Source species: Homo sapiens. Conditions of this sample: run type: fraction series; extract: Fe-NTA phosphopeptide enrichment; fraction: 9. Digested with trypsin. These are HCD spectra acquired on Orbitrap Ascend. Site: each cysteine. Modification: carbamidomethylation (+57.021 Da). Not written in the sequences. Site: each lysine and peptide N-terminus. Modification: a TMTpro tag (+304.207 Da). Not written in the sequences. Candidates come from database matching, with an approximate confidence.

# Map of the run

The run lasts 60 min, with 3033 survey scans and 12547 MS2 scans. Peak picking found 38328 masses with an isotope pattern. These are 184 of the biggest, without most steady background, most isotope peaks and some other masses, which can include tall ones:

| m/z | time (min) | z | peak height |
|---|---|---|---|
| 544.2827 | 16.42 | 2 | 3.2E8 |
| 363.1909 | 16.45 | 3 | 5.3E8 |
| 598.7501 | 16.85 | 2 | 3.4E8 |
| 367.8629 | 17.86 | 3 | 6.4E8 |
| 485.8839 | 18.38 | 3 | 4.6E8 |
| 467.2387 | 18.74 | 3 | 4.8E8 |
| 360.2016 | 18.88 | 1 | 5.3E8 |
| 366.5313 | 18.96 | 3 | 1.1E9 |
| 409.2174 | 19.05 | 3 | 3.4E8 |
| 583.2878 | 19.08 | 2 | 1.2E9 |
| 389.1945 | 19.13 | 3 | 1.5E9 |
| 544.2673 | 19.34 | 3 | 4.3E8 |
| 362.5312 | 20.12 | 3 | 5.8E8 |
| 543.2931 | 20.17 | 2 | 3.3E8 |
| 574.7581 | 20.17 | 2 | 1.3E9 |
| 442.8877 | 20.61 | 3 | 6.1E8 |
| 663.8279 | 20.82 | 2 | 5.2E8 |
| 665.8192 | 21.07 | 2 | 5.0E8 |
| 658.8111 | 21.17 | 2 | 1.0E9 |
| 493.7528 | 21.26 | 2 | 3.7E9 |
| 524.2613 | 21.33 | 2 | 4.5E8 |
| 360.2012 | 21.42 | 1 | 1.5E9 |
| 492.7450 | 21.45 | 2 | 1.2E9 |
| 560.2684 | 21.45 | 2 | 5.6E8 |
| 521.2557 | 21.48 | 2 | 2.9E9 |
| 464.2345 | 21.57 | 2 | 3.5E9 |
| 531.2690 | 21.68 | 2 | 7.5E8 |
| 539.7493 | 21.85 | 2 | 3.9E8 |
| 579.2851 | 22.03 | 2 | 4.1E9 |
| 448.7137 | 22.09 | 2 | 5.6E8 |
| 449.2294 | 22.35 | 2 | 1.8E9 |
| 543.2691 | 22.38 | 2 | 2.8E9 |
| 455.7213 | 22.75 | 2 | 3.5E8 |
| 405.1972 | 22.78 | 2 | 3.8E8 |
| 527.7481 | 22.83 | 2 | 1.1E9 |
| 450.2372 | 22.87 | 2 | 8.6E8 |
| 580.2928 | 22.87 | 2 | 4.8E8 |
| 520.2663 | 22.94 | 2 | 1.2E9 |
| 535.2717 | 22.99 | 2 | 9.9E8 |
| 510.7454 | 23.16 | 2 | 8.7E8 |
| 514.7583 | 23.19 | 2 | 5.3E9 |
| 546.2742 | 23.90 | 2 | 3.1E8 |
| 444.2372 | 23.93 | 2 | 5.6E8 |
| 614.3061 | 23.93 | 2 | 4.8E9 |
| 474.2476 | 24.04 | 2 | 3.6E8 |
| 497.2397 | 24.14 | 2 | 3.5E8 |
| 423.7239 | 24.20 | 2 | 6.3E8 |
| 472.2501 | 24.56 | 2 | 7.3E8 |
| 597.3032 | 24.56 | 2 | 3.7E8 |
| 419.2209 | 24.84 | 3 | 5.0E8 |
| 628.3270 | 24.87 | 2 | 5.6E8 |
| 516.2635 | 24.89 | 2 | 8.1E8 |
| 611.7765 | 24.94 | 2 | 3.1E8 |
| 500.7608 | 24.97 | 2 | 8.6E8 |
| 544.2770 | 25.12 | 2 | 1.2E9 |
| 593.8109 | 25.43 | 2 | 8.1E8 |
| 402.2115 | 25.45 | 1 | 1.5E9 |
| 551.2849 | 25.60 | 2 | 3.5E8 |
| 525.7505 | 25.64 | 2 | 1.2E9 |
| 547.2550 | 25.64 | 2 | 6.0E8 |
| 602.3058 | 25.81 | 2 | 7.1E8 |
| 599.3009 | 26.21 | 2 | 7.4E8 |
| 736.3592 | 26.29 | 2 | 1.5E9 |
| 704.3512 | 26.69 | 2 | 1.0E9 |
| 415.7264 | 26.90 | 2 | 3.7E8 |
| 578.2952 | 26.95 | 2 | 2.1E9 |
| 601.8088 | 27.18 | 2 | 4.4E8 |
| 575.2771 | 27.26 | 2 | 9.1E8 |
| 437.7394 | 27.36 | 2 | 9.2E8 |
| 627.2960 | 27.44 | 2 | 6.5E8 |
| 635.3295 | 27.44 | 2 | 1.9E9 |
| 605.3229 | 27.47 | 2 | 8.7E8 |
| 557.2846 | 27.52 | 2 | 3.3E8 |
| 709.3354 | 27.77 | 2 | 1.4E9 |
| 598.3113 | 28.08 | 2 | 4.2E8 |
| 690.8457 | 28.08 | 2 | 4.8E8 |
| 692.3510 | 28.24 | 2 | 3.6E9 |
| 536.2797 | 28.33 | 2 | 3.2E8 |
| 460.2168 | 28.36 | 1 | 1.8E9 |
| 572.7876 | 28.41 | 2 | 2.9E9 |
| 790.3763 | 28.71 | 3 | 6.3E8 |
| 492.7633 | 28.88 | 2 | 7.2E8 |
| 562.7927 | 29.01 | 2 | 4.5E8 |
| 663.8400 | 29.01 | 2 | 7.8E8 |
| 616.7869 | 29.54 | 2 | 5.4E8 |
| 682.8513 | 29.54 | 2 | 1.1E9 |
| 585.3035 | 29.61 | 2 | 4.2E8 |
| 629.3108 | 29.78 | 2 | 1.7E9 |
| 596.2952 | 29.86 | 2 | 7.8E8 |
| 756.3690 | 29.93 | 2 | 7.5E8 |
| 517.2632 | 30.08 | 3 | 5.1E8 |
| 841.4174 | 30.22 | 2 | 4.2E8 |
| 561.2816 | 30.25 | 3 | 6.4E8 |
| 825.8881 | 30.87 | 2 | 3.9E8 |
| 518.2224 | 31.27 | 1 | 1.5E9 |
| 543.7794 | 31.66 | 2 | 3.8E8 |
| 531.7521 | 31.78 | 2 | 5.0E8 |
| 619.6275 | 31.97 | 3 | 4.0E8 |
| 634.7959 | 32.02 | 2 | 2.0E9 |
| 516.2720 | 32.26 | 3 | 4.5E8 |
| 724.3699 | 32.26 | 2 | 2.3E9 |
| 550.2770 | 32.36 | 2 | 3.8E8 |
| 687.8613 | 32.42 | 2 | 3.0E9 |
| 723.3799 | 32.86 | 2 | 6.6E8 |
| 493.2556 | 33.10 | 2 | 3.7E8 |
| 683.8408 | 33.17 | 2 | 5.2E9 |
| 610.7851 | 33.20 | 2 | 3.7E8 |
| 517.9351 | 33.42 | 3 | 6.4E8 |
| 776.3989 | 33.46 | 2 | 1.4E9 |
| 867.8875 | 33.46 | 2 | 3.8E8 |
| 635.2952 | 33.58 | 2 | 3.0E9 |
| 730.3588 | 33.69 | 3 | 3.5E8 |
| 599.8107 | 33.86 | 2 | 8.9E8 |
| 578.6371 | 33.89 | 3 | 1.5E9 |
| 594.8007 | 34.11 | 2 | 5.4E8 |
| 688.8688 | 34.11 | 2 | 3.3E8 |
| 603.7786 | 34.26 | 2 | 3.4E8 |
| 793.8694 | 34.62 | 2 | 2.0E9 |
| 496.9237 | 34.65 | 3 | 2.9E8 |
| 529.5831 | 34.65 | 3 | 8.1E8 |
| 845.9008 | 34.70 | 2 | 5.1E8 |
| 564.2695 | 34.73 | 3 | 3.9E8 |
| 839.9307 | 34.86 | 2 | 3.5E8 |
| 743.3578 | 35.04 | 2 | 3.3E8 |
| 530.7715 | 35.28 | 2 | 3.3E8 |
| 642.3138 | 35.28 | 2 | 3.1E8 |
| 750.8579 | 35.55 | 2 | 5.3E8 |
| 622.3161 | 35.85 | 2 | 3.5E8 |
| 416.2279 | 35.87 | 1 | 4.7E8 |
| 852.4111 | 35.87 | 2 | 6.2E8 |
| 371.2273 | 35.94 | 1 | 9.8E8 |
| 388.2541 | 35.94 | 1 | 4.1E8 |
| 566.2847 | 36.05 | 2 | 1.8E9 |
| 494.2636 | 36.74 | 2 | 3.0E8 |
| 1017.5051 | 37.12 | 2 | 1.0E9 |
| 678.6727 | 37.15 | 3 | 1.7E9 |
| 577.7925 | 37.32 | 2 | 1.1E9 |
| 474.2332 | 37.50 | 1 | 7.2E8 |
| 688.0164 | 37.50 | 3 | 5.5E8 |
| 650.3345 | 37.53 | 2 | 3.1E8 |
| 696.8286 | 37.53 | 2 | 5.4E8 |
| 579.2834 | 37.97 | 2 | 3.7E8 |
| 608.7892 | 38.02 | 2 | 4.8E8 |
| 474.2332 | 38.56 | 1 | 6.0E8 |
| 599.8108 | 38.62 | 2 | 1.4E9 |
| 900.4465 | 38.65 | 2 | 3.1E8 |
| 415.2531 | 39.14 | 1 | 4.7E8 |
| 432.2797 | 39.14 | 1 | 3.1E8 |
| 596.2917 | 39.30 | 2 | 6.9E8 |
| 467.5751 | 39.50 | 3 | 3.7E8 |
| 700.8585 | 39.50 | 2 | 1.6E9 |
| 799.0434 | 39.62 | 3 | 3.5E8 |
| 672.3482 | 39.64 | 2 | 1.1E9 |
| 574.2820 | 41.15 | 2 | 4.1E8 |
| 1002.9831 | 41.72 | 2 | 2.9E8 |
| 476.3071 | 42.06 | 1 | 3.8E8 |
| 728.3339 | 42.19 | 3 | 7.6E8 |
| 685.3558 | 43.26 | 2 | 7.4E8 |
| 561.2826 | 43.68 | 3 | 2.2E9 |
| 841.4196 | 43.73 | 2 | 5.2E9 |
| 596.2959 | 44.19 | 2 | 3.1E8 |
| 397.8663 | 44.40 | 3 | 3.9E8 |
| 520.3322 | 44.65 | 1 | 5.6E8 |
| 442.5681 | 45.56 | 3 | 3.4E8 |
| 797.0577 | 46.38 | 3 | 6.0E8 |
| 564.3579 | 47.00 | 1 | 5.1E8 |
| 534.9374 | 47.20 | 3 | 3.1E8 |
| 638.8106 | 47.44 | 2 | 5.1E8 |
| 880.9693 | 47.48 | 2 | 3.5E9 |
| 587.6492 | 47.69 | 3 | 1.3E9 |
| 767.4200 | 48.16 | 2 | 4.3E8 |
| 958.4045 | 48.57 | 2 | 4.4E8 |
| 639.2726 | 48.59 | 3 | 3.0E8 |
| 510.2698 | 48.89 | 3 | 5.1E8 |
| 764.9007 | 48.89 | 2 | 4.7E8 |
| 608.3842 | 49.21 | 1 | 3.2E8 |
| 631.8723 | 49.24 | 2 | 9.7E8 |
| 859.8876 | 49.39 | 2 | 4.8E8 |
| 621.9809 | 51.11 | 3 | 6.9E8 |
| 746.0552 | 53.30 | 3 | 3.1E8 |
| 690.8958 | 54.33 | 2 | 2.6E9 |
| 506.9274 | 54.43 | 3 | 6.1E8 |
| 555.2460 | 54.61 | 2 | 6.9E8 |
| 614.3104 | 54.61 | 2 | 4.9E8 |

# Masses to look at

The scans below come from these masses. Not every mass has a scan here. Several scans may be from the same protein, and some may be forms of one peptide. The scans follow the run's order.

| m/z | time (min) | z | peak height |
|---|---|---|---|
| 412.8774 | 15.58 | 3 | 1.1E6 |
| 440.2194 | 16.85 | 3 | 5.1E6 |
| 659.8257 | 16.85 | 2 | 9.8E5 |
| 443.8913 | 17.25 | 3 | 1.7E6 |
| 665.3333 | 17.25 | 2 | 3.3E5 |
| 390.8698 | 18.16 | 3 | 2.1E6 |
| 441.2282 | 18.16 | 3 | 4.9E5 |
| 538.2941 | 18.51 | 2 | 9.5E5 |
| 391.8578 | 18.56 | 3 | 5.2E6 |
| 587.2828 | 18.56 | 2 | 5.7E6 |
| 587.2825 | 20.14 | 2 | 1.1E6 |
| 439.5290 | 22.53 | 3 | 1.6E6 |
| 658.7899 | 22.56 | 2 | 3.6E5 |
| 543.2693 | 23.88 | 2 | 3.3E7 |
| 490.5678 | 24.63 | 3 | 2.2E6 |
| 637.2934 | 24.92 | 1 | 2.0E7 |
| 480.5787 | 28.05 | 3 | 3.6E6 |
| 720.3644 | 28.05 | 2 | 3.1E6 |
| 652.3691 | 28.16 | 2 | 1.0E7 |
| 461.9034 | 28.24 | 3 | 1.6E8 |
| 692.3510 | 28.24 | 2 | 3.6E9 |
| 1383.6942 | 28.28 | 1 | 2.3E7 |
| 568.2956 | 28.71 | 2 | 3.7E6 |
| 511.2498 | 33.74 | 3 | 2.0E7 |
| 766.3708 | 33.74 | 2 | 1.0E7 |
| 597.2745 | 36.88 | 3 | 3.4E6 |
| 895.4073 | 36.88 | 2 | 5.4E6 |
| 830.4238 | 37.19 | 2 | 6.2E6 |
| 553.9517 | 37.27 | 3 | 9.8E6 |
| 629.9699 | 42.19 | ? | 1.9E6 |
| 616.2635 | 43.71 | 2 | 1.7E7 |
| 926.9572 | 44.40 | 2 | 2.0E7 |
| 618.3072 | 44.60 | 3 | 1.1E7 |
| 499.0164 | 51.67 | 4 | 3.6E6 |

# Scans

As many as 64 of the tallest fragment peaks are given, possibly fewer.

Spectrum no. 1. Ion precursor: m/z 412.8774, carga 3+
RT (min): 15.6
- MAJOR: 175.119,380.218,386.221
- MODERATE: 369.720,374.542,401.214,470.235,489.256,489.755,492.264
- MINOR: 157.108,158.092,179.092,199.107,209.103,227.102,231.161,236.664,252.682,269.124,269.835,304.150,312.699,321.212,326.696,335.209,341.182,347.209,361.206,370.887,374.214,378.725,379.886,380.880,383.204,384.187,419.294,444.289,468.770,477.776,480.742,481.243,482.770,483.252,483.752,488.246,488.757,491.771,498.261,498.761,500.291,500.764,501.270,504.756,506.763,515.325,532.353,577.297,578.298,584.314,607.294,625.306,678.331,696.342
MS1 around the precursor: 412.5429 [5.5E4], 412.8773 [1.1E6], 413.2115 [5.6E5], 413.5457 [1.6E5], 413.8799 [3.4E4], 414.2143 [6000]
Rank 1: RAHS(+79.97)PER (high)
Interpreted peaks:
- 380.22: p-H3PO4^3+
- 175.12: y1
- 401.21: y3
- 369.72: b4-H3PO4^2+
- 470.24: y4-H3PO4
- 678.33: y6-H3PO4
- 231.16: b1^2+
- 607.29: y5-H3PO4
- 158.09: y1-NH3
- 482.77: b6-H3PO4^2+
- 515.33: b2-NH3
- 335.21: b3^2+
- 384.19: y3-NH3
- 227.10: internal-PE
- 326.70: b3-NH3^2+
- 304.15: y5-H3PO4^2+
- 209.10: internal-AH
- 157.11: y1-H2O
- 383.20: y3-H2O
- 199.11: internal-PE-CO
- 532.35: b2

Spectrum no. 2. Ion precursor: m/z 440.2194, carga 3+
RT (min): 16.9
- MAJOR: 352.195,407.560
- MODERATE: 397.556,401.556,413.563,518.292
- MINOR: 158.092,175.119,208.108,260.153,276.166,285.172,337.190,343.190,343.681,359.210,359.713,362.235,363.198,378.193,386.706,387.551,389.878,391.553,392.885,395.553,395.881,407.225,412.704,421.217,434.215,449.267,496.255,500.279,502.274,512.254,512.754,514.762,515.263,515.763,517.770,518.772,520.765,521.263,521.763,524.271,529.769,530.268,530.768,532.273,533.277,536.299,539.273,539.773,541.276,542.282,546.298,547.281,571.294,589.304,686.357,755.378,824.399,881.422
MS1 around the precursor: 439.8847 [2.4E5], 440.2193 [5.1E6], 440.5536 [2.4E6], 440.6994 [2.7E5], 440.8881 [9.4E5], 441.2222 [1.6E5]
Rank 1: GSS(+79.97)PSRSTR (high)
Interpreted peaks:
- 407.56: p-H3PO4^3+
- 352.20: y6^2+
- 518.29: b3-H3PO4
- 175.12: y1
- 589.30: y5-NH3
- 363.20: y3
- 362.24: b1
- 343.68: y6-NH3^2+
- 343.19: y6-H2O^2+
- 158.09: y1-NH3
- 686.36: y6-NH3
- 502.27: y4-NH3
- 276.17: y2
- 449.27: b2
- 260.15: y4^2+
- 386.71: y7-H3PO4^2+
- 434.22: p-H2O^3+

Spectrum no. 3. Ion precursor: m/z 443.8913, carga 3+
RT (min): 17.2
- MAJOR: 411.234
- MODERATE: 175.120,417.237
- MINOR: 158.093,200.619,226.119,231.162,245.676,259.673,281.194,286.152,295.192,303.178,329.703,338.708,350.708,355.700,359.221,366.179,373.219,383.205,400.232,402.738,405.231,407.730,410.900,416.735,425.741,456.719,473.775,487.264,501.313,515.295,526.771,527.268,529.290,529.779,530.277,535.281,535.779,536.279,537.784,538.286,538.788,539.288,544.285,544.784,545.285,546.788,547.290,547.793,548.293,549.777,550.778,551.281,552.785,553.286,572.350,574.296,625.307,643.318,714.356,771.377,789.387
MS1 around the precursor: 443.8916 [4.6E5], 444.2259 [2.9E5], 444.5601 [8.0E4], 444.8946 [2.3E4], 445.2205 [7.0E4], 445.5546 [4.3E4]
Rank 1: RGAS(+79.97)SSPQR (fairly high)
Interpreted peaks:
- 411.23: p-H3PO4^3+
- 175.12: y1
- 400.23: y3
- 329.70: b4-H3PO4^2+
- 416.74: b6-H3PO4^2+
- 574.30: y5
- 771.38: y8-H3PO4
- 487.26: y4
- 529.29: b8-H3PO4^2+
- 158.09: y1-NH3
- 383.21: y3-NH3
- 643.32: y6-H3PO4
- 501.31: b2-NH3
- 226.12: internal-PQ
- 231.16: b1^2+
- 200.62: y3^2+
- 456.72: b6-H2O^2+
- 373.22: b5-H3PO4^2+
- 714.36: y7-H3PO4
- 295.19: b3^2+
- 572.35: b3-NH3
- 259.67: b2^2+
- 303.18: y2
- 286.15: y2-NH3

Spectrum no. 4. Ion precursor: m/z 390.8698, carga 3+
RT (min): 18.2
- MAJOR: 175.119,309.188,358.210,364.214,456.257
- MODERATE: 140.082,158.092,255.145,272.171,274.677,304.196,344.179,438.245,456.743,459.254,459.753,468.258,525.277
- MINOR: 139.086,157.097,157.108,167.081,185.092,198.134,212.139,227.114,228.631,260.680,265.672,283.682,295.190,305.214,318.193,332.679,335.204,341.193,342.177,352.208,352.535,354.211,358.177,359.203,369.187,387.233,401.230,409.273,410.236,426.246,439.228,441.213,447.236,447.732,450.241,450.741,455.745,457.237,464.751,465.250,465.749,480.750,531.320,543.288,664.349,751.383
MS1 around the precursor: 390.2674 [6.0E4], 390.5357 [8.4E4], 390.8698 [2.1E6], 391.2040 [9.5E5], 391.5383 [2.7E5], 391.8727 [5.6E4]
Rank 1: SRS(+79.97)PSPR (fairly high)
Interpreted peaks:
- 456.26: y4
- 358.21: p-H3PO4^3+
- 309.19: b3-H3PO4^2+
- 175.12: y1
- 255.15: y2-NH3
- 272.17: y2
- 274.68: b2^2+
- 525.28: y5-H3PO4
- 438.25: y4-H2O
- 158.09: y1-NH3
- 359.20: y3
- 358.18: b3^2+
- 401.23: b5-H3PO4^2+
- 167.08: internal-PS-H2O
- 441.21: b5-H2O^2+
- 157.10: internal-PS-CO
- 265.67: b2-H2O^2+
- 305.21: cleaved tag
- 342.18: y3-NH3
- 531.32: b2-NH3
- 228.63: y4^2+
- 341.19: y3-H2O
- 185.09: internal-PS
- 157.11: y1-H2O
- 439.23: y4-NH3

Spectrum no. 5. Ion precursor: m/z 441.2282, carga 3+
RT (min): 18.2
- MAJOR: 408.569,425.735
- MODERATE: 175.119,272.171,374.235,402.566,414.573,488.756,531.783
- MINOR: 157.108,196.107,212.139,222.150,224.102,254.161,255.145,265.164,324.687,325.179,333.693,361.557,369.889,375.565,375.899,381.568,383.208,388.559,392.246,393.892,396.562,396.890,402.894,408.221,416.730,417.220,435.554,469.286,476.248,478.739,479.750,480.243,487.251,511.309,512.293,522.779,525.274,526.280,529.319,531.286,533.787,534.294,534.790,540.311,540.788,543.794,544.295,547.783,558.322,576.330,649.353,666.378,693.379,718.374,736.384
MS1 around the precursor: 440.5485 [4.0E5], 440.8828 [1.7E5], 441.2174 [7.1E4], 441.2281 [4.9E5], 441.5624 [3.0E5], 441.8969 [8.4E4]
Rank 1: S(+79.97)PSHTRPR (fairly high)
Interpreted peaks:
- 408.57: p-H3PO4^3+
- 425.74: y7^2+
- 272.17: y2
- 175.12: y1
- 512.29: y4-NH3
- 333.69: y5^2+
- 416.73: y7-H2O^2+
- 529.32: y4
- 558.32: b3-H3PO4
- 157.11: y1-H2O
- 736.38: y6-NH3
- 325.18: y5-NH3^2+
- 435.55: p-NH3^3+
- 649.35: y5-NH3
- 324.69: y5-H2O^2+
- 417.22: y7-NH3^2+
- 255.15: y2-NH3
- 666.38: y5
- 265.16: y4^2+
- 254.16: y2-H2O
- 511.31: y4-H2O

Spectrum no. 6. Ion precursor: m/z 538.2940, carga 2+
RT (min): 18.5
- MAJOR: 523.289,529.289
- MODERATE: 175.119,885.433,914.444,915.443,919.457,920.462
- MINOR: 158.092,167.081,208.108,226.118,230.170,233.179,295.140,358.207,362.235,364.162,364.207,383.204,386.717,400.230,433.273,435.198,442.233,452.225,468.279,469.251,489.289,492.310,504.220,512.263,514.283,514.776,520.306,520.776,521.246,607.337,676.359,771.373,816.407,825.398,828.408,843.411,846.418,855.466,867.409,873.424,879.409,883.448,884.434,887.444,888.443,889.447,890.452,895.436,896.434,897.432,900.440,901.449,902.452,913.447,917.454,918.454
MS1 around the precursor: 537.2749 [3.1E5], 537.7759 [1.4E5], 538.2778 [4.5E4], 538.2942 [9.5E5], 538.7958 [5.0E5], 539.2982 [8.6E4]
Rank 1: GASSS(-18.01)PQR (medium)
Interpreted peaks:
- 529.29: p-H2O^2+
- 175.12: y1
- 520.31: b3
- 433.27: b2
- 400.23: y3
- 158.09: y1-NH3
- 676.36: b5
- 452.23: y4-NH3
- 469.25: y4
- 362.24: b1
- 383.20: y3-NH3
- 607.34: b4
- 295.14: internal-S(-18.01)PQ
- 492.31: a3

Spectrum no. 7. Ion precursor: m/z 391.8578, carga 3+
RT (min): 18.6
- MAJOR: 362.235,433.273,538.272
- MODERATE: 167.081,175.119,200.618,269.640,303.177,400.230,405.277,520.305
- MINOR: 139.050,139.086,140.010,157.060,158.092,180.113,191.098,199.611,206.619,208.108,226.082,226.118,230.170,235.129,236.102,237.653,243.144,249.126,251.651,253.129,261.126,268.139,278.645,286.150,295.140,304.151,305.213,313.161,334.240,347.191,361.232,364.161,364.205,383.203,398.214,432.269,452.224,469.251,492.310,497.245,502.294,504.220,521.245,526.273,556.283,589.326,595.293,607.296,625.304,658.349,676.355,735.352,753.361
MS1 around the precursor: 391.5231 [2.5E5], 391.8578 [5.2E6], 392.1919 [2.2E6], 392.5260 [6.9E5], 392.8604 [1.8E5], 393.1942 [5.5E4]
Compared with scan 3, the neutral mass is about 156.10 Da lighter. Recurring here: scan 3's y1, y2, y3 and y3^2+.
Rank 1: GASSS(+79.97)PQR (high)
Interpreted peaks:
- 362.24: b1
- 433.27: b2
- 400.23: y3
- 175.12: y1
- 405.28: a2
- 303.18: y2
- 200.62: y3^2+
- 520.31: b3
- 469.25: y4-H3PO4
- 286.15: y2-NH3
- 235.13: y4-H3PO4^2+
- 502.29: b3-H2O
- 305.21: cleaved tag
- 334.24: a1
- 556.28: y5-H3PO4
- 492.31: a3
- 383.20: y3-NH3
- 158.09: y1-NH3
- 226.12: internal-PQ
- 278.65: y5-H3PO4^2+
- 676.36: b5-H3PO4
- 589.33: b4-H2O

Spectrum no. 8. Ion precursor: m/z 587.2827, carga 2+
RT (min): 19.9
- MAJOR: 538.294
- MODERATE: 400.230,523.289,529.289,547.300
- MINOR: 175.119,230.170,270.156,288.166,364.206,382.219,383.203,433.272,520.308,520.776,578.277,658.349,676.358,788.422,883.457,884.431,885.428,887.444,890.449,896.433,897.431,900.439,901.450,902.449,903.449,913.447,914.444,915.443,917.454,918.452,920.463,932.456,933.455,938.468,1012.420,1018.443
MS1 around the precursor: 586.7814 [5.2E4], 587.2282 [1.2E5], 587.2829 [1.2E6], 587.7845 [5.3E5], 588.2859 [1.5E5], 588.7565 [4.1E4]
Same neutral mass as scan 7, in a different charge state. The peaks in common include that scan's b2, b3, y1 and y3.
Rank 1: GASSS(+79.97)PQR (fairly high); else GASS(+79.97)SPQR (very low)
The doubt is over which residue is modified.
Interpreted peaks for the leading candidate:
- 538.29: p-H3PO4^2+
- 400.23: y3
- 676.36: b5-H3PO4
- 175.12: y1
- 520.31: b3
- 578.28: p-H2O^2+
- 433.27: b2
- 383.20: y3-NH3
- 382.22: y3-H2O

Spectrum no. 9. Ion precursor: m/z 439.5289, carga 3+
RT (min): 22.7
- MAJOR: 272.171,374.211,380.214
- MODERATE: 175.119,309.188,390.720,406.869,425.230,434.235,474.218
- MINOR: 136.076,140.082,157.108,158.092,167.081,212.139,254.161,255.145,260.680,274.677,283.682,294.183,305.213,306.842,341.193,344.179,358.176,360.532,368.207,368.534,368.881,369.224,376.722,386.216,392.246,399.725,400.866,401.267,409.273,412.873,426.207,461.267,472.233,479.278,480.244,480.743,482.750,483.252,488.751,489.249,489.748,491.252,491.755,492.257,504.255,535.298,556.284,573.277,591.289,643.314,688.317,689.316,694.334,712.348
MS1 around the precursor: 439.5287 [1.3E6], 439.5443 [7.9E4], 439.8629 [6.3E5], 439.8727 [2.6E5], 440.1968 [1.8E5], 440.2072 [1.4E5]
Rank 1: SRS(+79.97)YS(+79.97)PR (fairly high); else S(+79.97)RSYS(+79.97)PR (very low)
The doubt is over which residue is modified.
Interpreted peaks for the leading candidate:
- 272.17: y2
- 175.12: y1
- 474.22: b5-H3PO4^2+
- 406.87: p-H3PO4^3+
- 309.19: b3-H3PO4^2+
- 390.72: b4-H3PO4^2+
- 274.68: b2^2+
- 255.15: y2-NH3
- 392.25: b1
- 341.19: y3-H3PO4
- 358.18: b3^2+
- 504.26: y4-H3PO4
- 158.09: y1-NH3
- 254.16: y2-H2O
- 136.08: imm(Y)
- 157.11: y1-H2O
- 305.21: cleaved tag

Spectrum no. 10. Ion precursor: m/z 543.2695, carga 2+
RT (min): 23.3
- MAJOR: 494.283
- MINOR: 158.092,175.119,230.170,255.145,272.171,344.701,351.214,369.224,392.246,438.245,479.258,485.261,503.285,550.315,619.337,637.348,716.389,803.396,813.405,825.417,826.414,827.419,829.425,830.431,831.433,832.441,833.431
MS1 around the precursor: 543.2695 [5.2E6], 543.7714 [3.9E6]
Rank 1: SASS(+79.97)PPR (low); else SASPS(+79.97)PR (very low)
Two adjacent residues could be the other way round.
Interpreted peaks for the leading candidate:
- 494.28: p-H3PO4^2+
- 369.22: y3
- 619.34: b4-H3PO4
- 175.12: y1
- 272.17: y2
- 716.39: b5-H3PO4
- 550.32: b3
- 392.25: b1
- 158.09: y1-NH3
- 438.25: y4-H3PO4
- 351.21: y3-H2O
- 255.15: y2-NH3

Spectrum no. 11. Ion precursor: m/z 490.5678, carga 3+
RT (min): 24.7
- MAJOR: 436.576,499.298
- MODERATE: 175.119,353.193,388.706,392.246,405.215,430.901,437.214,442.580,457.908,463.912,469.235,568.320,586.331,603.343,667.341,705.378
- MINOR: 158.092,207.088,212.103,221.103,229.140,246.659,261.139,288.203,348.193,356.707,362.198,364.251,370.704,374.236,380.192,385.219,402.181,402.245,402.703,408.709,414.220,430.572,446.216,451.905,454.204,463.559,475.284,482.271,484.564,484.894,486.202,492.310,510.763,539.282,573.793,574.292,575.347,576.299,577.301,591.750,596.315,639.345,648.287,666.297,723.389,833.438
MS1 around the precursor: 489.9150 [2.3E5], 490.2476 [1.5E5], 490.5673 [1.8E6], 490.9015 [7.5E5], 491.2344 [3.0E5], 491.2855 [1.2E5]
Rank 1: SM(+15.99)QHS(+79.97)PNLR (high)
Interpreted peaks:
- 499.30: y4
- 568.32: y5-H3PO4
- 469.24: p-CH4SO^3+
- 457.91: p-H3PO4^3+
- 705.38: y6-H3PO4
- 603.34: b3-CH4SO
- 175.12: y1
- 437.21: b5-H3PO4^2+
- 667.34: b3
- 392.25: b1
- 353.19: y6-H3PO4^2+
- 475.28: b2-CH4SO
- 402.18: y6^2+
- 539.28: b2
- 288.20: y2
- 158.09: y1-NH3
- 402.70: b4^2+
- 666.30: y5
- 212.10: internal-PN
- 482.27: y4-NH3
- 364.25: a1
- 639.35: a3
- 648.29: b8^2+
- 486.20: b5^2+
- 402.25: y3
- 833.44: y7-H3PO4
- 591.75: b7^2+
- 385.22: y3-NH3
- 484.89: p-NH3^3+
- 484.56: p-H2O^3+

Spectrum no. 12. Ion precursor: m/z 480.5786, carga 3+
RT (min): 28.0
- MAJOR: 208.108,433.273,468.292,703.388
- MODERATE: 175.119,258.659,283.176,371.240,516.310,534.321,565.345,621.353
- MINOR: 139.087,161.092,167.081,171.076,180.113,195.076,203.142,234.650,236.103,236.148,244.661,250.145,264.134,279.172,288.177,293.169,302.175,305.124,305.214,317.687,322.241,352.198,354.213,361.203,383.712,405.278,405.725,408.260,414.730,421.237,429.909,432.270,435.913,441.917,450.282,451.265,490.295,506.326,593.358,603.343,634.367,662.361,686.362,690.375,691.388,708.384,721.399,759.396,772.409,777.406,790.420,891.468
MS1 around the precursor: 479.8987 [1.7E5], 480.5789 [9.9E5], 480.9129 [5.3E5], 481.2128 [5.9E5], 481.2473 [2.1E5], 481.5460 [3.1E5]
Rank 1: QTSSS(+79.97)PPPVR (high)
Interpreted peaks:
- 468.29: y4
- 433.27: b1
- 534.32: b2
- 565.35: y5
- 621.35: b3
- 371.24: y3
- 516.31: b2-H2O
- 175.12: y1
- 283.18: y5^2+
- 603.34: b3-H2O
- 777.41: b5-H3PO4
- 317.69: y6-H3PO4^2+
- 305.21: cleaved tag
- 234.65: y4^2+
- 593.36: a3
- 451.27: y4-NH3
- 361.20: y7-H3PO4^2+
- 721.40: y7-H3PO4
- 405.28: a1
- 634.37: y6-H3PO4
- 506.33: a2
- 708.38: b4
- 450.28: y4-H2O
- 690.38: b4-H2O
- 354.21: y3-NH3

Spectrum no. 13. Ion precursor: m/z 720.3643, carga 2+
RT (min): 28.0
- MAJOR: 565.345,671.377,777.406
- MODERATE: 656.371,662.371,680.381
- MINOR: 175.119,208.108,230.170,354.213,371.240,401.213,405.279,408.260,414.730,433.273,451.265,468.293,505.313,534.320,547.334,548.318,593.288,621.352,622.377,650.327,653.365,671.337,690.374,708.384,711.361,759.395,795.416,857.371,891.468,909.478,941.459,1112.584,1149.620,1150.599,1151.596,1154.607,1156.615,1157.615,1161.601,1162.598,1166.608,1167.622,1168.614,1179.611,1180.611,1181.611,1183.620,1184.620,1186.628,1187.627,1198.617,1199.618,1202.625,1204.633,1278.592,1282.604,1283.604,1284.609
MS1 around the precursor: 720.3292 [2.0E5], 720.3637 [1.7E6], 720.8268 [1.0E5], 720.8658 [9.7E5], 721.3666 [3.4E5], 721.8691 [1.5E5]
The same neutral mass as scan 12, at another charge and at about the same time. Recurring here: that scan's b1, b2, b3, b4, y1, y3, y4 and y5.
Rank 1: QTSSS(+79.97)PPPVR (high)
Interpreted peaks:
- 565.35: y5
- 671.38: p-H3PO4^2+
- 777.41: b5-H3PO4
- 175.12: y1
- 433.27: b1
- 548.32: y5-NH3
- 621.35: b3
- 534.32: b2
- 468.29: y4
- 451.27: y4-NH3
- 371.24: y3
- 909.48: y9-H3PO4
- 711.36: p-H2O^2+
- 708.38: b4
- 354.21: y3-NH3
- 1167.62: b9-H3PO4
- 405.28: a1
- 690.37: b4-H2O
- 857.37: b5-H2O

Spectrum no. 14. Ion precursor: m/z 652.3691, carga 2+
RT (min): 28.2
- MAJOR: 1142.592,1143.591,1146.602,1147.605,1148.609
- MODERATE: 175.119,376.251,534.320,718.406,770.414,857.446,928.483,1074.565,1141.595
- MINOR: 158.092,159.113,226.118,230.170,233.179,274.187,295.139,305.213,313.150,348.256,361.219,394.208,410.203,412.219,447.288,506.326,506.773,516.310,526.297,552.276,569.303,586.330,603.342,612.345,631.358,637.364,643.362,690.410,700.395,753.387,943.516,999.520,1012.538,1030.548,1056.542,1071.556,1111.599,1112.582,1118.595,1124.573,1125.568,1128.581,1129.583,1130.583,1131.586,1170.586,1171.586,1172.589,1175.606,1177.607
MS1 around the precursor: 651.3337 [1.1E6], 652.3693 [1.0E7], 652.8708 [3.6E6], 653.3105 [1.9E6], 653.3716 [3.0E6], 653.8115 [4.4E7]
Rank 1: AASPSPQSVR (high)
Interpreted peaks:
- 718.41: b5
- 928.48: y9
- 770.41: y7
- 175.12: y1
- 534.32: b3
- 376.25: b1
- 857.45: y8
- 447.29: b2
- 569.30: y5-NH3
- 586.33: y5
- 313.15: internal-SPQ
- 943.52: b7
- 295.14: internal-SPQ-H2O
- 643.36: p-H2O^2+
- 700.40: b5-H2O
- 753.39: y7-NH3
- 348.26: a1
- 1112.58: b9-NH3
- 305.21: cleaved tag
- 1030.55: b8
- 158.09: y1-NH3
- 361.22: y3
- 690.41: a5
- 410.20: internal-PSPQ
- 1012.54: b8-H2O
- 516.31: b3-H2O
- 274.19: y2
- 412.22: internal-PQSV
- 1111.60: b9-H2O
- 506.33: a3

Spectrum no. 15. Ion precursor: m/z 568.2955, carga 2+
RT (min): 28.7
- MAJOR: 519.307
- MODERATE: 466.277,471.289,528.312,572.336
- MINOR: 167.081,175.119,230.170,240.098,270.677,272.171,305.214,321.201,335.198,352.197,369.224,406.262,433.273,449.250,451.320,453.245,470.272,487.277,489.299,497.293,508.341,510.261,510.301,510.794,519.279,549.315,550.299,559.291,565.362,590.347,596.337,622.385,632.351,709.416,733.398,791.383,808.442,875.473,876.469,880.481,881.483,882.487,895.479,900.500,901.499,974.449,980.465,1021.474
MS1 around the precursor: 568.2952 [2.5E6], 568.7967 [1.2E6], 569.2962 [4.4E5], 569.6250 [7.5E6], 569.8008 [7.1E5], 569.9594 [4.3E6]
Rank 1: TPS(+79.97)PPPR (high)
Interpreted peaks:
- 519.31: p-H3PO4^2+
- 466.28: y4
- 572.34: b3-H3PO4
- 406.26: b1
- 175.12: y1
- 632.35: y6-H3PO4
- 305.21: cleaved tag
- 369.22: y3
- 272.17: y2
- 352.20: y3-NH3
- 559.29: p-H2O^2+
- 449.25: y4-NH3

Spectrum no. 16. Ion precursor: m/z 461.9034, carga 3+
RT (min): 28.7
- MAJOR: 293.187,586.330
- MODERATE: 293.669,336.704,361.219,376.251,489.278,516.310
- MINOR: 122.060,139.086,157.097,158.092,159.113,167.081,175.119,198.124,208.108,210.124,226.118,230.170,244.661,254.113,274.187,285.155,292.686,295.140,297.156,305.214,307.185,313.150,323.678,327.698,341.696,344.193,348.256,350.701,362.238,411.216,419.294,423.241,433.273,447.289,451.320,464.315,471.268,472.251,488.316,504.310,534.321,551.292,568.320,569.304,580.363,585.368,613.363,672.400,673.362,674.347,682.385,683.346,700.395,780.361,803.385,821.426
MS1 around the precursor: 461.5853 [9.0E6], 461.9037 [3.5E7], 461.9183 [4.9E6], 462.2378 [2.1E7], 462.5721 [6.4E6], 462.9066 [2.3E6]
Against scan 14, this peptide measures about 79.96 Da heavier. Recurring here: that scan's b1, b2, y1, y2, y3 and y5.
Rank 1: AAS(+79.97)PSPQSVR (high)
Interpreted peaks:
- 586.33: y5
- 293.67: y5^2+
- 376.25: b1
- 489.28: y4
- 516.31: b3-H3PO4
- 361.22: y3
- 673.36: y6
- 175.12: y1
- 226.12: internal-PQ
- 700.40: b5-H3PO4
- 447.29: b2
- 472.25: y4-NH3
- 285.16: y5-NH3^2+
- 305.21: cleaved tag
- 569.30: y5-NH3
- 348.26: a1
- 780.36: b5-H2O
- 158.09: y1-NH3
- 613.36: b4-H3PO4
- 198.12: internal-PQ-CO
- 313.15: internal-SPQ
- 274.19: y2
- 471.27: y4-H2O
- 419.29: a2
- 568.32: y5-H2O
- 295.14: internal-SPQ-H2O
- 344.19: y3-NH3

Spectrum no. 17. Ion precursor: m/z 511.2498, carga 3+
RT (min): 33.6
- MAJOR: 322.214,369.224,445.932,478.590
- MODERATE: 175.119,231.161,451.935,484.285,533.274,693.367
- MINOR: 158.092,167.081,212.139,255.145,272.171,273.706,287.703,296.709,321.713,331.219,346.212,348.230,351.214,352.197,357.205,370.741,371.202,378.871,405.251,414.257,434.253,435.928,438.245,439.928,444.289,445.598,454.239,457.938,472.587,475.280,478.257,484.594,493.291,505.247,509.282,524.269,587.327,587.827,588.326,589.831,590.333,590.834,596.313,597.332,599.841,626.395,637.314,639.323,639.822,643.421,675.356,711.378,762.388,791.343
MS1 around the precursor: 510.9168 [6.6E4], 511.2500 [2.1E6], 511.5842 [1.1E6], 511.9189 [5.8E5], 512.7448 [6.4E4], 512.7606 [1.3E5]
Rank 1: RLS(+79.97)PSAS(+79.97)PPR (fairly high); else RLS(+79.97)PS(+79.97)ASPPR (very low)
The doubt is over which residue is modified.
Interpreted peaks for the leading candidate:
- 322.21: b3-H3PO4^2+
- 478.59: p-H3PO4^3+
- 369.22: y3
- 693.37: y7-H3PO4
- 175.12: y1
- 533.27: b7-H3PO4^2+
- 231.16: b1^2+
- 371.20: b3^2+
- 509.28: y5-H3PO4
- 791.34: y7
- 454.24: b5-H2O^2+
- 596.31: y6-H3PO4
- 351.21: y3-H2O
- 352.20: y3-NH3
- 255.15: y2-NH3
- 438.25: y4-H3PO4
- 272.17: y2
- 643.42: b3-H3PO4
- 287.70: b2^2+
- 414.26: b5-H3PO4^2+
- 158.09: y1-NH3
- 370.74: b4-H3PO4^2+
- 505.25: p-H2O^3+

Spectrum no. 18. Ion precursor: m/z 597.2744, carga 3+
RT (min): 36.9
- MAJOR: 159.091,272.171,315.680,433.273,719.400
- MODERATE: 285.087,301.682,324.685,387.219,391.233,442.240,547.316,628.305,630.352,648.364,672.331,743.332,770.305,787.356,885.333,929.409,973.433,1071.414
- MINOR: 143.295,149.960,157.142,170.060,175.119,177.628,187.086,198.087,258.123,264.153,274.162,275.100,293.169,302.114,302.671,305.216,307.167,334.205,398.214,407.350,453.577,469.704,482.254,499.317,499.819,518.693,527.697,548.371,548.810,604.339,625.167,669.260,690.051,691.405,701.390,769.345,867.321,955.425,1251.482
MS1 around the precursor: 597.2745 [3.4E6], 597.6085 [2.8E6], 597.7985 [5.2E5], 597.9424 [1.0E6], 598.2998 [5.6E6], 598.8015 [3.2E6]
Rank 1: QNTAWDTETS(+79.97)PR (fairly high); else QNTAWDTET(+79.97)SPR (very low)
The doubt is over which residue is modified.
Interpreted peaks for the leading candidate:
- 159.09: imm(W)
- 719.40: b4
- 272.17: y2
- 433.27: b1
- 787.36: y7-H3PO4
- 547.32: b2
- 973.43: y8-H3PO4
- 648.36: b3
- 885.33: y7
- 630.35: b3-H2O
- 672.33: y6-H3PO4
- 770.31: y6
- 1071.41: y8
- 442.24: y4-H3PO4
- 701.39: b4-H2O
- 691.41: a4
- 867.32: y7-H2O
- 175.12: y1
- 527.70: y8-NH3^2+
- 258.12: internal-AW
- 669.26: y5
- 305.22: cleaved tag
- 302.11: internal-WD

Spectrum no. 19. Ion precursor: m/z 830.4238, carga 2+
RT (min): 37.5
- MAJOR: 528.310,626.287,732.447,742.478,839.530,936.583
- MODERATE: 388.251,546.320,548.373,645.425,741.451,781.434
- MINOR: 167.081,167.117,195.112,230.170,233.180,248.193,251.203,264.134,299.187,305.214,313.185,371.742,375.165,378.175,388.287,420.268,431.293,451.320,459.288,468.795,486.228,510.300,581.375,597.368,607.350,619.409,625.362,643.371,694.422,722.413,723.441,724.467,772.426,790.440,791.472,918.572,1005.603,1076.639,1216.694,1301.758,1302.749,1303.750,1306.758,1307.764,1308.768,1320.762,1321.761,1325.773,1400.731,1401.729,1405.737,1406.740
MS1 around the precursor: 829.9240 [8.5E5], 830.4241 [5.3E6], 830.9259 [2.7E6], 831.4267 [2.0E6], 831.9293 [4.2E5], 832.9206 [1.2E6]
Rank 1: T(+79.97)AS(+79.97)PPPPPK (high)
Interpreted peaks:
- 742.48: y4
- 626.29: b3-H3PO4
- 936.58: y6
- 839.53: y5
- 645.43: y3
- 781.43: p-H3PO4^2+
- 548.37: y2
- 459.29: b2-H3PO4
- 451.32: y1
- 305.21: cleaved tag
- 468.80: y6^2+
- 1076.64: y8-H3PO4
- 420.27: y5^2+
- 371.74: y4^2+
- 195.11: internal-PP
- 167.12: internal-PP-CO
- 724.47: y4-H2O
- 1005.60: y7-H3PO4
- 486.23: b1

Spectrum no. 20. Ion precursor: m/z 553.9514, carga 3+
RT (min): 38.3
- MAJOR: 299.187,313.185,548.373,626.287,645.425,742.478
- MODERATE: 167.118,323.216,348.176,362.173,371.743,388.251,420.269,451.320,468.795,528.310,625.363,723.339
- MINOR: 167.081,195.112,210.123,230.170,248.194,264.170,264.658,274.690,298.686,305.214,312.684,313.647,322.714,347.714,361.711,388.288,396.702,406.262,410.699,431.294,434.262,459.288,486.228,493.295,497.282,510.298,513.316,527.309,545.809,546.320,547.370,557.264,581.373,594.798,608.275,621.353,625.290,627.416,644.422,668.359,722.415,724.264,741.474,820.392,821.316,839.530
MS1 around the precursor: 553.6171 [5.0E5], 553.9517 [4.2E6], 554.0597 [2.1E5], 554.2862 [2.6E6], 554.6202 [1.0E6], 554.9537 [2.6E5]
The same neutral mass as scan 19, in a different charge state. Shared peaks include scan 19's y1, y2, y3, y4, y4^2+, y5, y5^2+ and y6^2+.
Rank 1: T(+79.97)AS(+79.97)PPPPPK (high)
Interpreted peaks:
- 645.43: y3
- 548.37: y2
- 626.29: b3-H3PO4
- 742.48: y4
- 371.74: y4^2+
- 323.22: y3^2+
- 451.32: y1
- 420.27: y5^2+
- 723.34: b4-H3PO4
- 468.80: y6^2+
- 167.12: internal-PP-CO
- 274.69: y2^2+
- 195.11: internal-PP
- 305.21: cleaved tag
- 839.53: y5
- 459.29: b2-H3PO4
- 821.32: b4
- 627.42: y3-H2O
- 724.26: b3
- 820.39: b5-H3PO4
- 557.26: b2
- 486.23: b1

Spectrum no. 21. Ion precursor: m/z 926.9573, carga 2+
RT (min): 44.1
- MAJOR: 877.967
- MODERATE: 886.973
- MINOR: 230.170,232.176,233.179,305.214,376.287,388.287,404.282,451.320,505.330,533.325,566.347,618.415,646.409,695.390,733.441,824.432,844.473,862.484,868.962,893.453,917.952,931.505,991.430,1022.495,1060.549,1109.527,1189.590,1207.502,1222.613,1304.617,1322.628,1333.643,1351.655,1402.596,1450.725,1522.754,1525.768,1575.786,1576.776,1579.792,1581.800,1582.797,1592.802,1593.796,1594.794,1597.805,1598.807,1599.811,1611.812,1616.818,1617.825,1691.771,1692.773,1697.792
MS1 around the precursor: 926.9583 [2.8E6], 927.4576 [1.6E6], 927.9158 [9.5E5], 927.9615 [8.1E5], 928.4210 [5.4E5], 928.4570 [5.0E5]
Rank 1: VELSES(+79.97)EEDK (high)
Interpreted peaks:
- 877.97: p-H3PO4^2+
- 451.32: y1
- 404.28: b1
- 533.33: b2
- 1304.62: b9-H3PO4
- 646.41: b3
- 1109.53: y7-H3PO4
- 305.21: cleaved tag
- 1351.66: y9-H3PO4
- 1222.61: y8-H3PO4
- 376.29: a1
- 733.44: b4
- 566.35: y2
- 862.48: b5
- 893.45: y5-H3PO4
- 931.51: b6-H3PO4
- 824.43: y4
- 917.95: p-H2O^2+
- 1022.50: y6-H3PO4
- 695.39: y3
- 1060.55: b7-H3PO4
- 1189.59: b8-H3PO4
- 1402.60: b9
- 1207.50: y7
- 844.47: b5-H2O
- 505.33: a2
- 991.43: y5
- 618.42: a3

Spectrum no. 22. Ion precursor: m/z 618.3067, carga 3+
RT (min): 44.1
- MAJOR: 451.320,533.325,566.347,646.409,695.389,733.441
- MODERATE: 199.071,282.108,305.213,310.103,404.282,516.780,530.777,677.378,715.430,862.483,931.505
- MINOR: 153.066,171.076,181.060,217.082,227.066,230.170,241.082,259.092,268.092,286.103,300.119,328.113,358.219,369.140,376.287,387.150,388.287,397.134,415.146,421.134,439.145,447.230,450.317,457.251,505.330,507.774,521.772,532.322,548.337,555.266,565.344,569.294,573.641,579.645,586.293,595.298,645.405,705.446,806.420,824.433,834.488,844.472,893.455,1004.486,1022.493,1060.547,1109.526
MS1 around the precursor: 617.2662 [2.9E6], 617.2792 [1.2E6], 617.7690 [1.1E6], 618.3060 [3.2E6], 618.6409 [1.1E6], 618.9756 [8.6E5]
The same neutral mass as scan 21, in a different charge state and at about the same time. Shared peaks include that scan's b2, b3, b4, b5, y1, y2, y3 and y4.
Rank 1: VELSES(+79.97)EEDK (high)
Interpreted peaks:
- 566.35: y2
- 646.41: b3
- 533.33: b2
- 451.32: y1
- 733.44: b4
- 695.39: y3
- 404.28: b1
- 199.07: internal-SE-H2O
- 715.43: b4-H2O
- 931.51: b6-H3PO4
- 862.48: b5
- 677.38: y3-H2O
- 305.21: cleaved tag
- 1060.55: b7-H3PO4
- 376.29: a1
- 806.42: y4-H2O
- 217.08: internal-SE
- 705.45: a4
- 241.08: internal-EE-H2O
- 447.23: y5-H3PO4^2+
- 1022.49: y6-H3PO4
- 893.46: y5-H3PO4
- 1109.53: y7-H3PO4
- 844.47: b5-H2O
- 505.33: a2
- 824.43: y4
- 548.34: y2-H2O
- 555.27: y7-H3PO4^2+
- 259.09: internal-EE
- 834.49: a5

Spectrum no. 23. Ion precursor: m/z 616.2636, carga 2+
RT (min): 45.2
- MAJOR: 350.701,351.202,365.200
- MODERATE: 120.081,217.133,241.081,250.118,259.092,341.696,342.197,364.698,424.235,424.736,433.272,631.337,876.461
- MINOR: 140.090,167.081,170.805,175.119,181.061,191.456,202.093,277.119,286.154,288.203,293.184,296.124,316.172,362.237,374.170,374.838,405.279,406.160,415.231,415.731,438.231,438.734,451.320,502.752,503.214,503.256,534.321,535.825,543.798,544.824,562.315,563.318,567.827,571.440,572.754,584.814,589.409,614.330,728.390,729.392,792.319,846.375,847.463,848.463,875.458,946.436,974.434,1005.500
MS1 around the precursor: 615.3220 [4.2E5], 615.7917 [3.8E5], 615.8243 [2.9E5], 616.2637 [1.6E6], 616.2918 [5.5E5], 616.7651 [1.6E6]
Rank 1: no peptide assigned

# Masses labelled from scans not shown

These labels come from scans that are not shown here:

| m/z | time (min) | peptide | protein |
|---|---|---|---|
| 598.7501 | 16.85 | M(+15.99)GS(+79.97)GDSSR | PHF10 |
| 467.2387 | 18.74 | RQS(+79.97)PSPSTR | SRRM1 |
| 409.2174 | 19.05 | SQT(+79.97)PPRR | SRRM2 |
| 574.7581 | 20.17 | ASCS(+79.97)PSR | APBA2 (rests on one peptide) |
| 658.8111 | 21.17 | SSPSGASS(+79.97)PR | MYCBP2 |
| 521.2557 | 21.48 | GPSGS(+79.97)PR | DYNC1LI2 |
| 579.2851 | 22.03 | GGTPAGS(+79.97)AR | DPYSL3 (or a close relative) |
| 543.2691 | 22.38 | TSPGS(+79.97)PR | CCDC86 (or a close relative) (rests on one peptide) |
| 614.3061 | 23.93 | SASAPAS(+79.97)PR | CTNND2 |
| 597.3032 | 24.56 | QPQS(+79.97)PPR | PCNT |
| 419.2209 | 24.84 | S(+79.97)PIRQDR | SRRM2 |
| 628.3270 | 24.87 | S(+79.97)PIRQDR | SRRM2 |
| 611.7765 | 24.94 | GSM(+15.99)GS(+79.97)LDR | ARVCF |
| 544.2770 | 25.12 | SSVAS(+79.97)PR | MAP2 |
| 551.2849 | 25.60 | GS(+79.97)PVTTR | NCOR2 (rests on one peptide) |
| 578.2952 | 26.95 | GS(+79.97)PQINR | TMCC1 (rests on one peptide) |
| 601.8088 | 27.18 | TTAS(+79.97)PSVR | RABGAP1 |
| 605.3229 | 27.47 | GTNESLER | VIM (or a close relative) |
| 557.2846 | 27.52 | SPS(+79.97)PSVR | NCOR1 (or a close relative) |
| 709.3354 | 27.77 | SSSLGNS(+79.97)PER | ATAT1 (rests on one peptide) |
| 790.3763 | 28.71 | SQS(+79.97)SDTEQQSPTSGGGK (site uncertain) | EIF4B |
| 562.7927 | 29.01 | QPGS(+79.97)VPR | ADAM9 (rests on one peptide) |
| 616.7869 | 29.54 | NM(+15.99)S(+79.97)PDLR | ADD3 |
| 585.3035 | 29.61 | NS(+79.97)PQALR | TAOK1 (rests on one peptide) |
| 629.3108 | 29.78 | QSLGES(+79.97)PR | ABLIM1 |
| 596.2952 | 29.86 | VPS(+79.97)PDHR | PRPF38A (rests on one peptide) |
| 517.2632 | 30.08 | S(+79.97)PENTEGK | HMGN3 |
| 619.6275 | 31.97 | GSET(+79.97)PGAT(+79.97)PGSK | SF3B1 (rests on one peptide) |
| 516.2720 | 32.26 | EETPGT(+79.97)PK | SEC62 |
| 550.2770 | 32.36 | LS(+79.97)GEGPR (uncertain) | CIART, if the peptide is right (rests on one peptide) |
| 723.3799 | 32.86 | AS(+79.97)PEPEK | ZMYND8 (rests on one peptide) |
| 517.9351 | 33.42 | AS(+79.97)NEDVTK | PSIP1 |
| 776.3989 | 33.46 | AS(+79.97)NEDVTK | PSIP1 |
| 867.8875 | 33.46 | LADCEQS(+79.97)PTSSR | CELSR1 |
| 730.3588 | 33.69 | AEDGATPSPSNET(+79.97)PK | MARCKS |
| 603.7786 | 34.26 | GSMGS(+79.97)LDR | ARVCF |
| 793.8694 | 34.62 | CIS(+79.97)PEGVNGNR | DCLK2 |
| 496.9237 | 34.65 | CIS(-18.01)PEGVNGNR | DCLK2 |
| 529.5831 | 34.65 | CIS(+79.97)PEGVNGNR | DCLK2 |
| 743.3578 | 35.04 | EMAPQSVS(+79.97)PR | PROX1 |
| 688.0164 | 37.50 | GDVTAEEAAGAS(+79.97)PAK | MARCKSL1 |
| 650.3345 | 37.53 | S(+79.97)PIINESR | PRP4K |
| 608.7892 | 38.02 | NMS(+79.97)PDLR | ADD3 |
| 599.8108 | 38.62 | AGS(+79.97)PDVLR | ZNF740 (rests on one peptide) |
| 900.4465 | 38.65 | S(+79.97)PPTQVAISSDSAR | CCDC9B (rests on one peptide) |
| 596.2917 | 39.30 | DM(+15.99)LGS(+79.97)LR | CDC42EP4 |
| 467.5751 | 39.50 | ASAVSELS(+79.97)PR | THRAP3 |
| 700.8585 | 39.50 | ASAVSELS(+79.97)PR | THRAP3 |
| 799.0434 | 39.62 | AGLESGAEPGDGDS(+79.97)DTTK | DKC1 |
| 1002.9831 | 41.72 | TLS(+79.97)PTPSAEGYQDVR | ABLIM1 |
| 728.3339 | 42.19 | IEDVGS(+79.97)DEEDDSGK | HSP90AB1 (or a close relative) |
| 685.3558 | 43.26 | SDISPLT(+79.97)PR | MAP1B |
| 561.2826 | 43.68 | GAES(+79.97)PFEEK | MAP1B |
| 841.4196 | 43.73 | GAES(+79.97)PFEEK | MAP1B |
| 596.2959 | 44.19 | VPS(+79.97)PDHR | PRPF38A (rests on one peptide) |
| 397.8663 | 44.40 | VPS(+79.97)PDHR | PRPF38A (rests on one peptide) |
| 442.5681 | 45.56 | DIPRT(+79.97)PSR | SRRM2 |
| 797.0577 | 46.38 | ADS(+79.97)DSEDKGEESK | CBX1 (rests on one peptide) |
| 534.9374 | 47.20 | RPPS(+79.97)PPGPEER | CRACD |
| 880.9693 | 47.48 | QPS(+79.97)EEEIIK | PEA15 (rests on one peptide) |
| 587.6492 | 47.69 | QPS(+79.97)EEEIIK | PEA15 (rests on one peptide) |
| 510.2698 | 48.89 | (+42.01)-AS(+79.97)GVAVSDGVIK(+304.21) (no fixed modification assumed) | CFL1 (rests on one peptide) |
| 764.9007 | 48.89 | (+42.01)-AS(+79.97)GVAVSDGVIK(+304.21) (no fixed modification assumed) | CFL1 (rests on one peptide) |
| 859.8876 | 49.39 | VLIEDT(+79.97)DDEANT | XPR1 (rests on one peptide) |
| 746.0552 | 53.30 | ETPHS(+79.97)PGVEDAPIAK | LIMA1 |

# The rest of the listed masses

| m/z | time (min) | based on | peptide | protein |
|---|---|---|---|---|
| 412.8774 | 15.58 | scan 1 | RAHS(+79.97)PER | SFSWAP |
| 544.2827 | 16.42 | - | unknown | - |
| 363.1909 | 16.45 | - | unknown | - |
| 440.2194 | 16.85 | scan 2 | GSS(+79.97)PSRSTR | SRRM1 |
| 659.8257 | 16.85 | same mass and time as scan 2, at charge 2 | GSS(+79.97)PSRSTR | SRRM1 |
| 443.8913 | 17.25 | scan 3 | RGAS(+79.97)SSPQR | SRRM1 |
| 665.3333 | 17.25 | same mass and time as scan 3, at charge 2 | RGAS(+79.97)SSPQR | SRRM1 |
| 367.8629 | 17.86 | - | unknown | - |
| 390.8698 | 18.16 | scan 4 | SRS(+79.97)PSPR | SRRM1 (or a close relative) |
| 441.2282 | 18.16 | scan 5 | S(+79.97)PSHTRPR | SRRM1 |
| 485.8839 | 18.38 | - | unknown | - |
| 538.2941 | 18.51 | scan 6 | GASSS(-18.01)PQR (uncertain) | SRRM1, if the peptide is right |
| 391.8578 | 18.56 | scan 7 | GASSS(+79.97)PQR | SRRM1 |
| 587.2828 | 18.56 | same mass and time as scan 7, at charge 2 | GASSS(+79.97)PQR | SRRM1 |
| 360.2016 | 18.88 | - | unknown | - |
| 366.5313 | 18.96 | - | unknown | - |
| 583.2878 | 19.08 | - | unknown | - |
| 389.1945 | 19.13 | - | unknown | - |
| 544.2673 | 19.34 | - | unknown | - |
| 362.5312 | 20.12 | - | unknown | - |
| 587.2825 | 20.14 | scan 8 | GASSS(+79.97)PQR (site uncertain) | SRRM1 |
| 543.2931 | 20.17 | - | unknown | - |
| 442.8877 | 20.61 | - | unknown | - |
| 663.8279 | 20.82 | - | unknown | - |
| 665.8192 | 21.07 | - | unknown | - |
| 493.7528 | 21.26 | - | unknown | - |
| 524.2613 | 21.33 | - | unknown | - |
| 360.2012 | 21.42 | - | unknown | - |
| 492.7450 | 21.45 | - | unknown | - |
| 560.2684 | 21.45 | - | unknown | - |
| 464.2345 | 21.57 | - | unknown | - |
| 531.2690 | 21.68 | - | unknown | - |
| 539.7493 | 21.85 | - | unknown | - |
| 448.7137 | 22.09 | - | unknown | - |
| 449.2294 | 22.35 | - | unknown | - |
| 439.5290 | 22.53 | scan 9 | SRS(+79.97)YS(+79.97)PR (site uncertain) | SRRM1 (or a close relative) |
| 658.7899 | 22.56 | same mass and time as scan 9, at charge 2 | SRS(+79.97)YS(+79.97)PR (site uncertain) | SRRM1 (or a close relative) |
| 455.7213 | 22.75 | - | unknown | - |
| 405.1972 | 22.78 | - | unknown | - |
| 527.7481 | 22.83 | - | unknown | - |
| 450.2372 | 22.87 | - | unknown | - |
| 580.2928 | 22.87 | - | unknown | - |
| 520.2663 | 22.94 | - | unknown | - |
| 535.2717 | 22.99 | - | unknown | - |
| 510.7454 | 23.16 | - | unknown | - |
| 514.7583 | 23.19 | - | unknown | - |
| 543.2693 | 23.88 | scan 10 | SASS(+79.97)PPR (uncertain) | - |
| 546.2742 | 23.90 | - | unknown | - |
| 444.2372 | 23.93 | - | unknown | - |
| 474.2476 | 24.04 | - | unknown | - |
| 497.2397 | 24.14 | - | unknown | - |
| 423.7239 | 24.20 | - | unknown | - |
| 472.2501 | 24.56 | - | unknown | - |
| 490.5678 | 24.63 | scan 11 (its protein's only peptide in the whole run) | SM(+15.99)QHS(+79.97)PNLR | NEBL (rests on one peptide) |
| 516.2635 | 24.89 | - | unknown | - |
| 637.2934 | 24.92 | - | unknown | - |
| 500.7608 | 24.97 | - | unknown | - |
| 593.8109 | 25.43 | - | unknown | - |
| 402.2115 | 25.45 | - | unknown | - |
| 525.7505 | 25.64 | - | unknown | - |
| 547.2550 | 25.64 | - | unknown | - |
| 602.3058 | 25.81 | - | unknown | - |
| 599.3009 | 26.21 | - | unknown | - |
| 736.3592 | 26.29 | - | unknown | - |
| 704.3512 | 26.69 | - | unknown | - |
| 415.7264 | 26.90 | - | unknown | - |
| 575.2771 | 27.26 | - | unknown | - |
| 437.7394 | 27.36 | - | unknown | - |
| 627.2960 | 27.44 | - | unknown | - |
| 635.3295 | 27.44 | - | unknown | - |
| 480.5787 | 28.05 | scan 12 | QTSSS(+79.97)PPPVR | SRRM1 |
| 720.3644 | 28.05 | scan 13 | QTSSS(+79.97)PPPVR | SRRM1 |
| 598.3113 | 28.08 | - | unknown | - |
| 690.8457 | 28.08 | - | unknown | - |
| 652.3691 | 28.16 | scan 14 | AASPSPQSVR | SRRM1 |
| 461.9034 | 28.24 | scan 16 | AAS(+79.97)PSPQSVR | SRRM1 |
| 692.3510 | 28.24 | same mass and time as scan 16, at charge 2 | AAS(+79.97)PSPQSVR | SRRM1 |
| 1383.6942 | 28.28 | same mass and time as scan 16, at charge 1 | AAS(+79.97)PSPQSVR | SRRM1 |
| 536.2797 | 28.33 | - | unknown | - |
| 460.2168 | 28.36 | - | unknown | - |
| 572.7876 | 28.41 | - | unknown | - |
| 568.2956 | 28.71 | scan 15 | TPS(+79.97)PPPR | SRRM1 |
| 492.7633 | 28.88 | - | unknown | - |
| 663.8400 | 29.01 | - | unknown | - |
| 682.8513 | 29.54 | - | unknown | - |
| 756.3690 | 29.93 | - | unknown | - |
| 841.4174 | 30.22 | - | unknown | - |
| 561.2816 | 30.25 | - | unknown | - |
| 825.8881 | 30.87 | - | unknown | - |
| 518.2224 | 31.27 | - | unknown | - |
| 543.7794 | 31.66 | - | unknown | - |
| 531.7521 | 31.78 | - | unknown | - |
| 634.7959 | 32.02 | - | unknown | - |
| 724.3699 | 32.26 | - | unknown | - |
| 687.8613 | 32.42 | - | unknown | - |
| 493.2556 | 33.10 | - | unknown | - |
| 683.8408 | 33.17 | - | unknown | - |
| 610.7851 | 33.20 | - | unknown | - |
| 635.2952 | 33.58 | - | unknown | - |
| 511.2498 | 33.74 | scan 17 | RLS(+79.97)PSAS(+79.97)PPR (site uncertain) | SRRM1 |
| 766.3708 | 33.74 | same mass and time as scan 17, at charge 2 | RLS(+79.97)PSAS(+79.97)PPR (site uncertain) | SRRM1 |
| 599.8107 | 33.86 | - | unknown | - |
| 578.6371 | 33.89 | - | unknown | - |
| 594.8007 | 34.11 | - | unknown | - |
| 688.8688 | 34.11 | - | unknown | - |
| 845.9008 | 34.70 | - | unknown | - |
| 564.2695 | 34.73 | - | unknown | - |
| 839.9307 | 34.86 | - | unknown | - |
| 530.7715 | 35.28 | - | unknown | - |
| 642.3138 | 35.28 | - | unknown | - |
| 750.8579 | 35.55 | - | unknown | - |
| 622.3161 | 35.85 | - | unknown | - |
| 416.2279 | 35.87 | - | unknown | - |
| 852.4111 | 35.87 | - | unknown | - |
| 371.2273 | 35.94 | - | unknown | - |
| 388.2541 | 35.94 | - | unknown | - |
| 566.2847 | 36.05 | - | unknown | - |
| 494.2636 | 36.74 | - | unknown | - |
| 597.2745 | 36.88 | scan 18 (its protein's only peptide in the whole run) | QNTAWDTETS(+79.97)PR (site uncertain) | TNRC6A (rests on one peptide) |
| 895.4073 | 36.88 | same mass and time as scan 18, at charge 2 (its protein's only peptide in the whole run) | QNTAWDTETS(+79.97)PR (site uncertain) | TNRC6A (rests on one peptide) |
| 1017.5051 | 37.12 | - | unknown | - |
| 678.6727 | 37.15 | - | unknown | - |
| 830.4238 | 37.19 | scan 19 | T(+79.97)AS(+79.97)PPPPPK | SRRM1 |
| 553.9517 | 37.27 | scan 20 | T(+79.97)AS(+79.97)PPPPPK | SRRM1 |
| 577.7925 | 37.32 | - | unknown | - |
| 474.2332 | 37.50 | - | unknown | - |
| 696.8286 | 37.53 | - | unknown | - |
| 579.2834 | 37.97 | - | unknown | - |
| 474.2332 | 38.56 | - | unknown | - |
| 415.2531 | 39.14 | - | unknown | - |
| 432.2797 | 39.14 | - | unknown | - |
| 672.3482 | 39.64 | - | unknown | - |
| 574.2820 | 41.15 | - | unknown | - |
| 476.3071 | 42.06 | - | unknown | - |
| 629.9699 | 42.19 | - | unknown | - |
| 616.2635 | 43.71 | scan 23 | unknown | - |
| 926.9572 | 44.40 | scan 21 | VELSES(+79.97)EEDK | SRRM1 |
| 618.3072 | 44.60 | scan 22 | VELSES(+79.97)EEDK | SRRM1 |
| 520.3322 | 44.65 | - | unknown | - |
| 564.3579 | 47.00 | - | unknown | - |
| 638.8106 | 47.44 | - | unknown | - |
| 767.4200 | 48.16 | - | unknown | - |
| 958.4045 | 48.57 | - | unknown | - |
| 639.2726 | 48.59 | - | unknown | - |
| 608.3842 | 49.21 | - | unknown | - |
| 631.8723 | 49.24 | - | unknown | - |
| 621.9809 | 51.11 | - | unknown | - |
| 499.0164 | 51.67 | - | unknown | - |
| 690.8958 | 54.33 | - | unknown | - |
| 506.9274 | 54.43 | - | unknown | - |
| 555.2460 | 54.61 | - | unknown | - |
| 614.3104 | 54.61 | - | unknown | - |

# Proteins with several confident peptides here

- Scans 2, 3, 4, 5, 7, 8, 9, 12, 13, 14, 15, 16, 17, 19, 20, 21 and 22: 12 peptides of Serine/arginine repetitive matrix protein 1 (SRRM1, Q8IYB3). These scans cover residues 177-183, 292-299, 306-312, 387-396, 460-469, 581-587, 614-622, 663-671, 692-710 and 736-745 of its 904 residues. 2 of the peptides could also come from a close relative. Scan 6 may belong here too.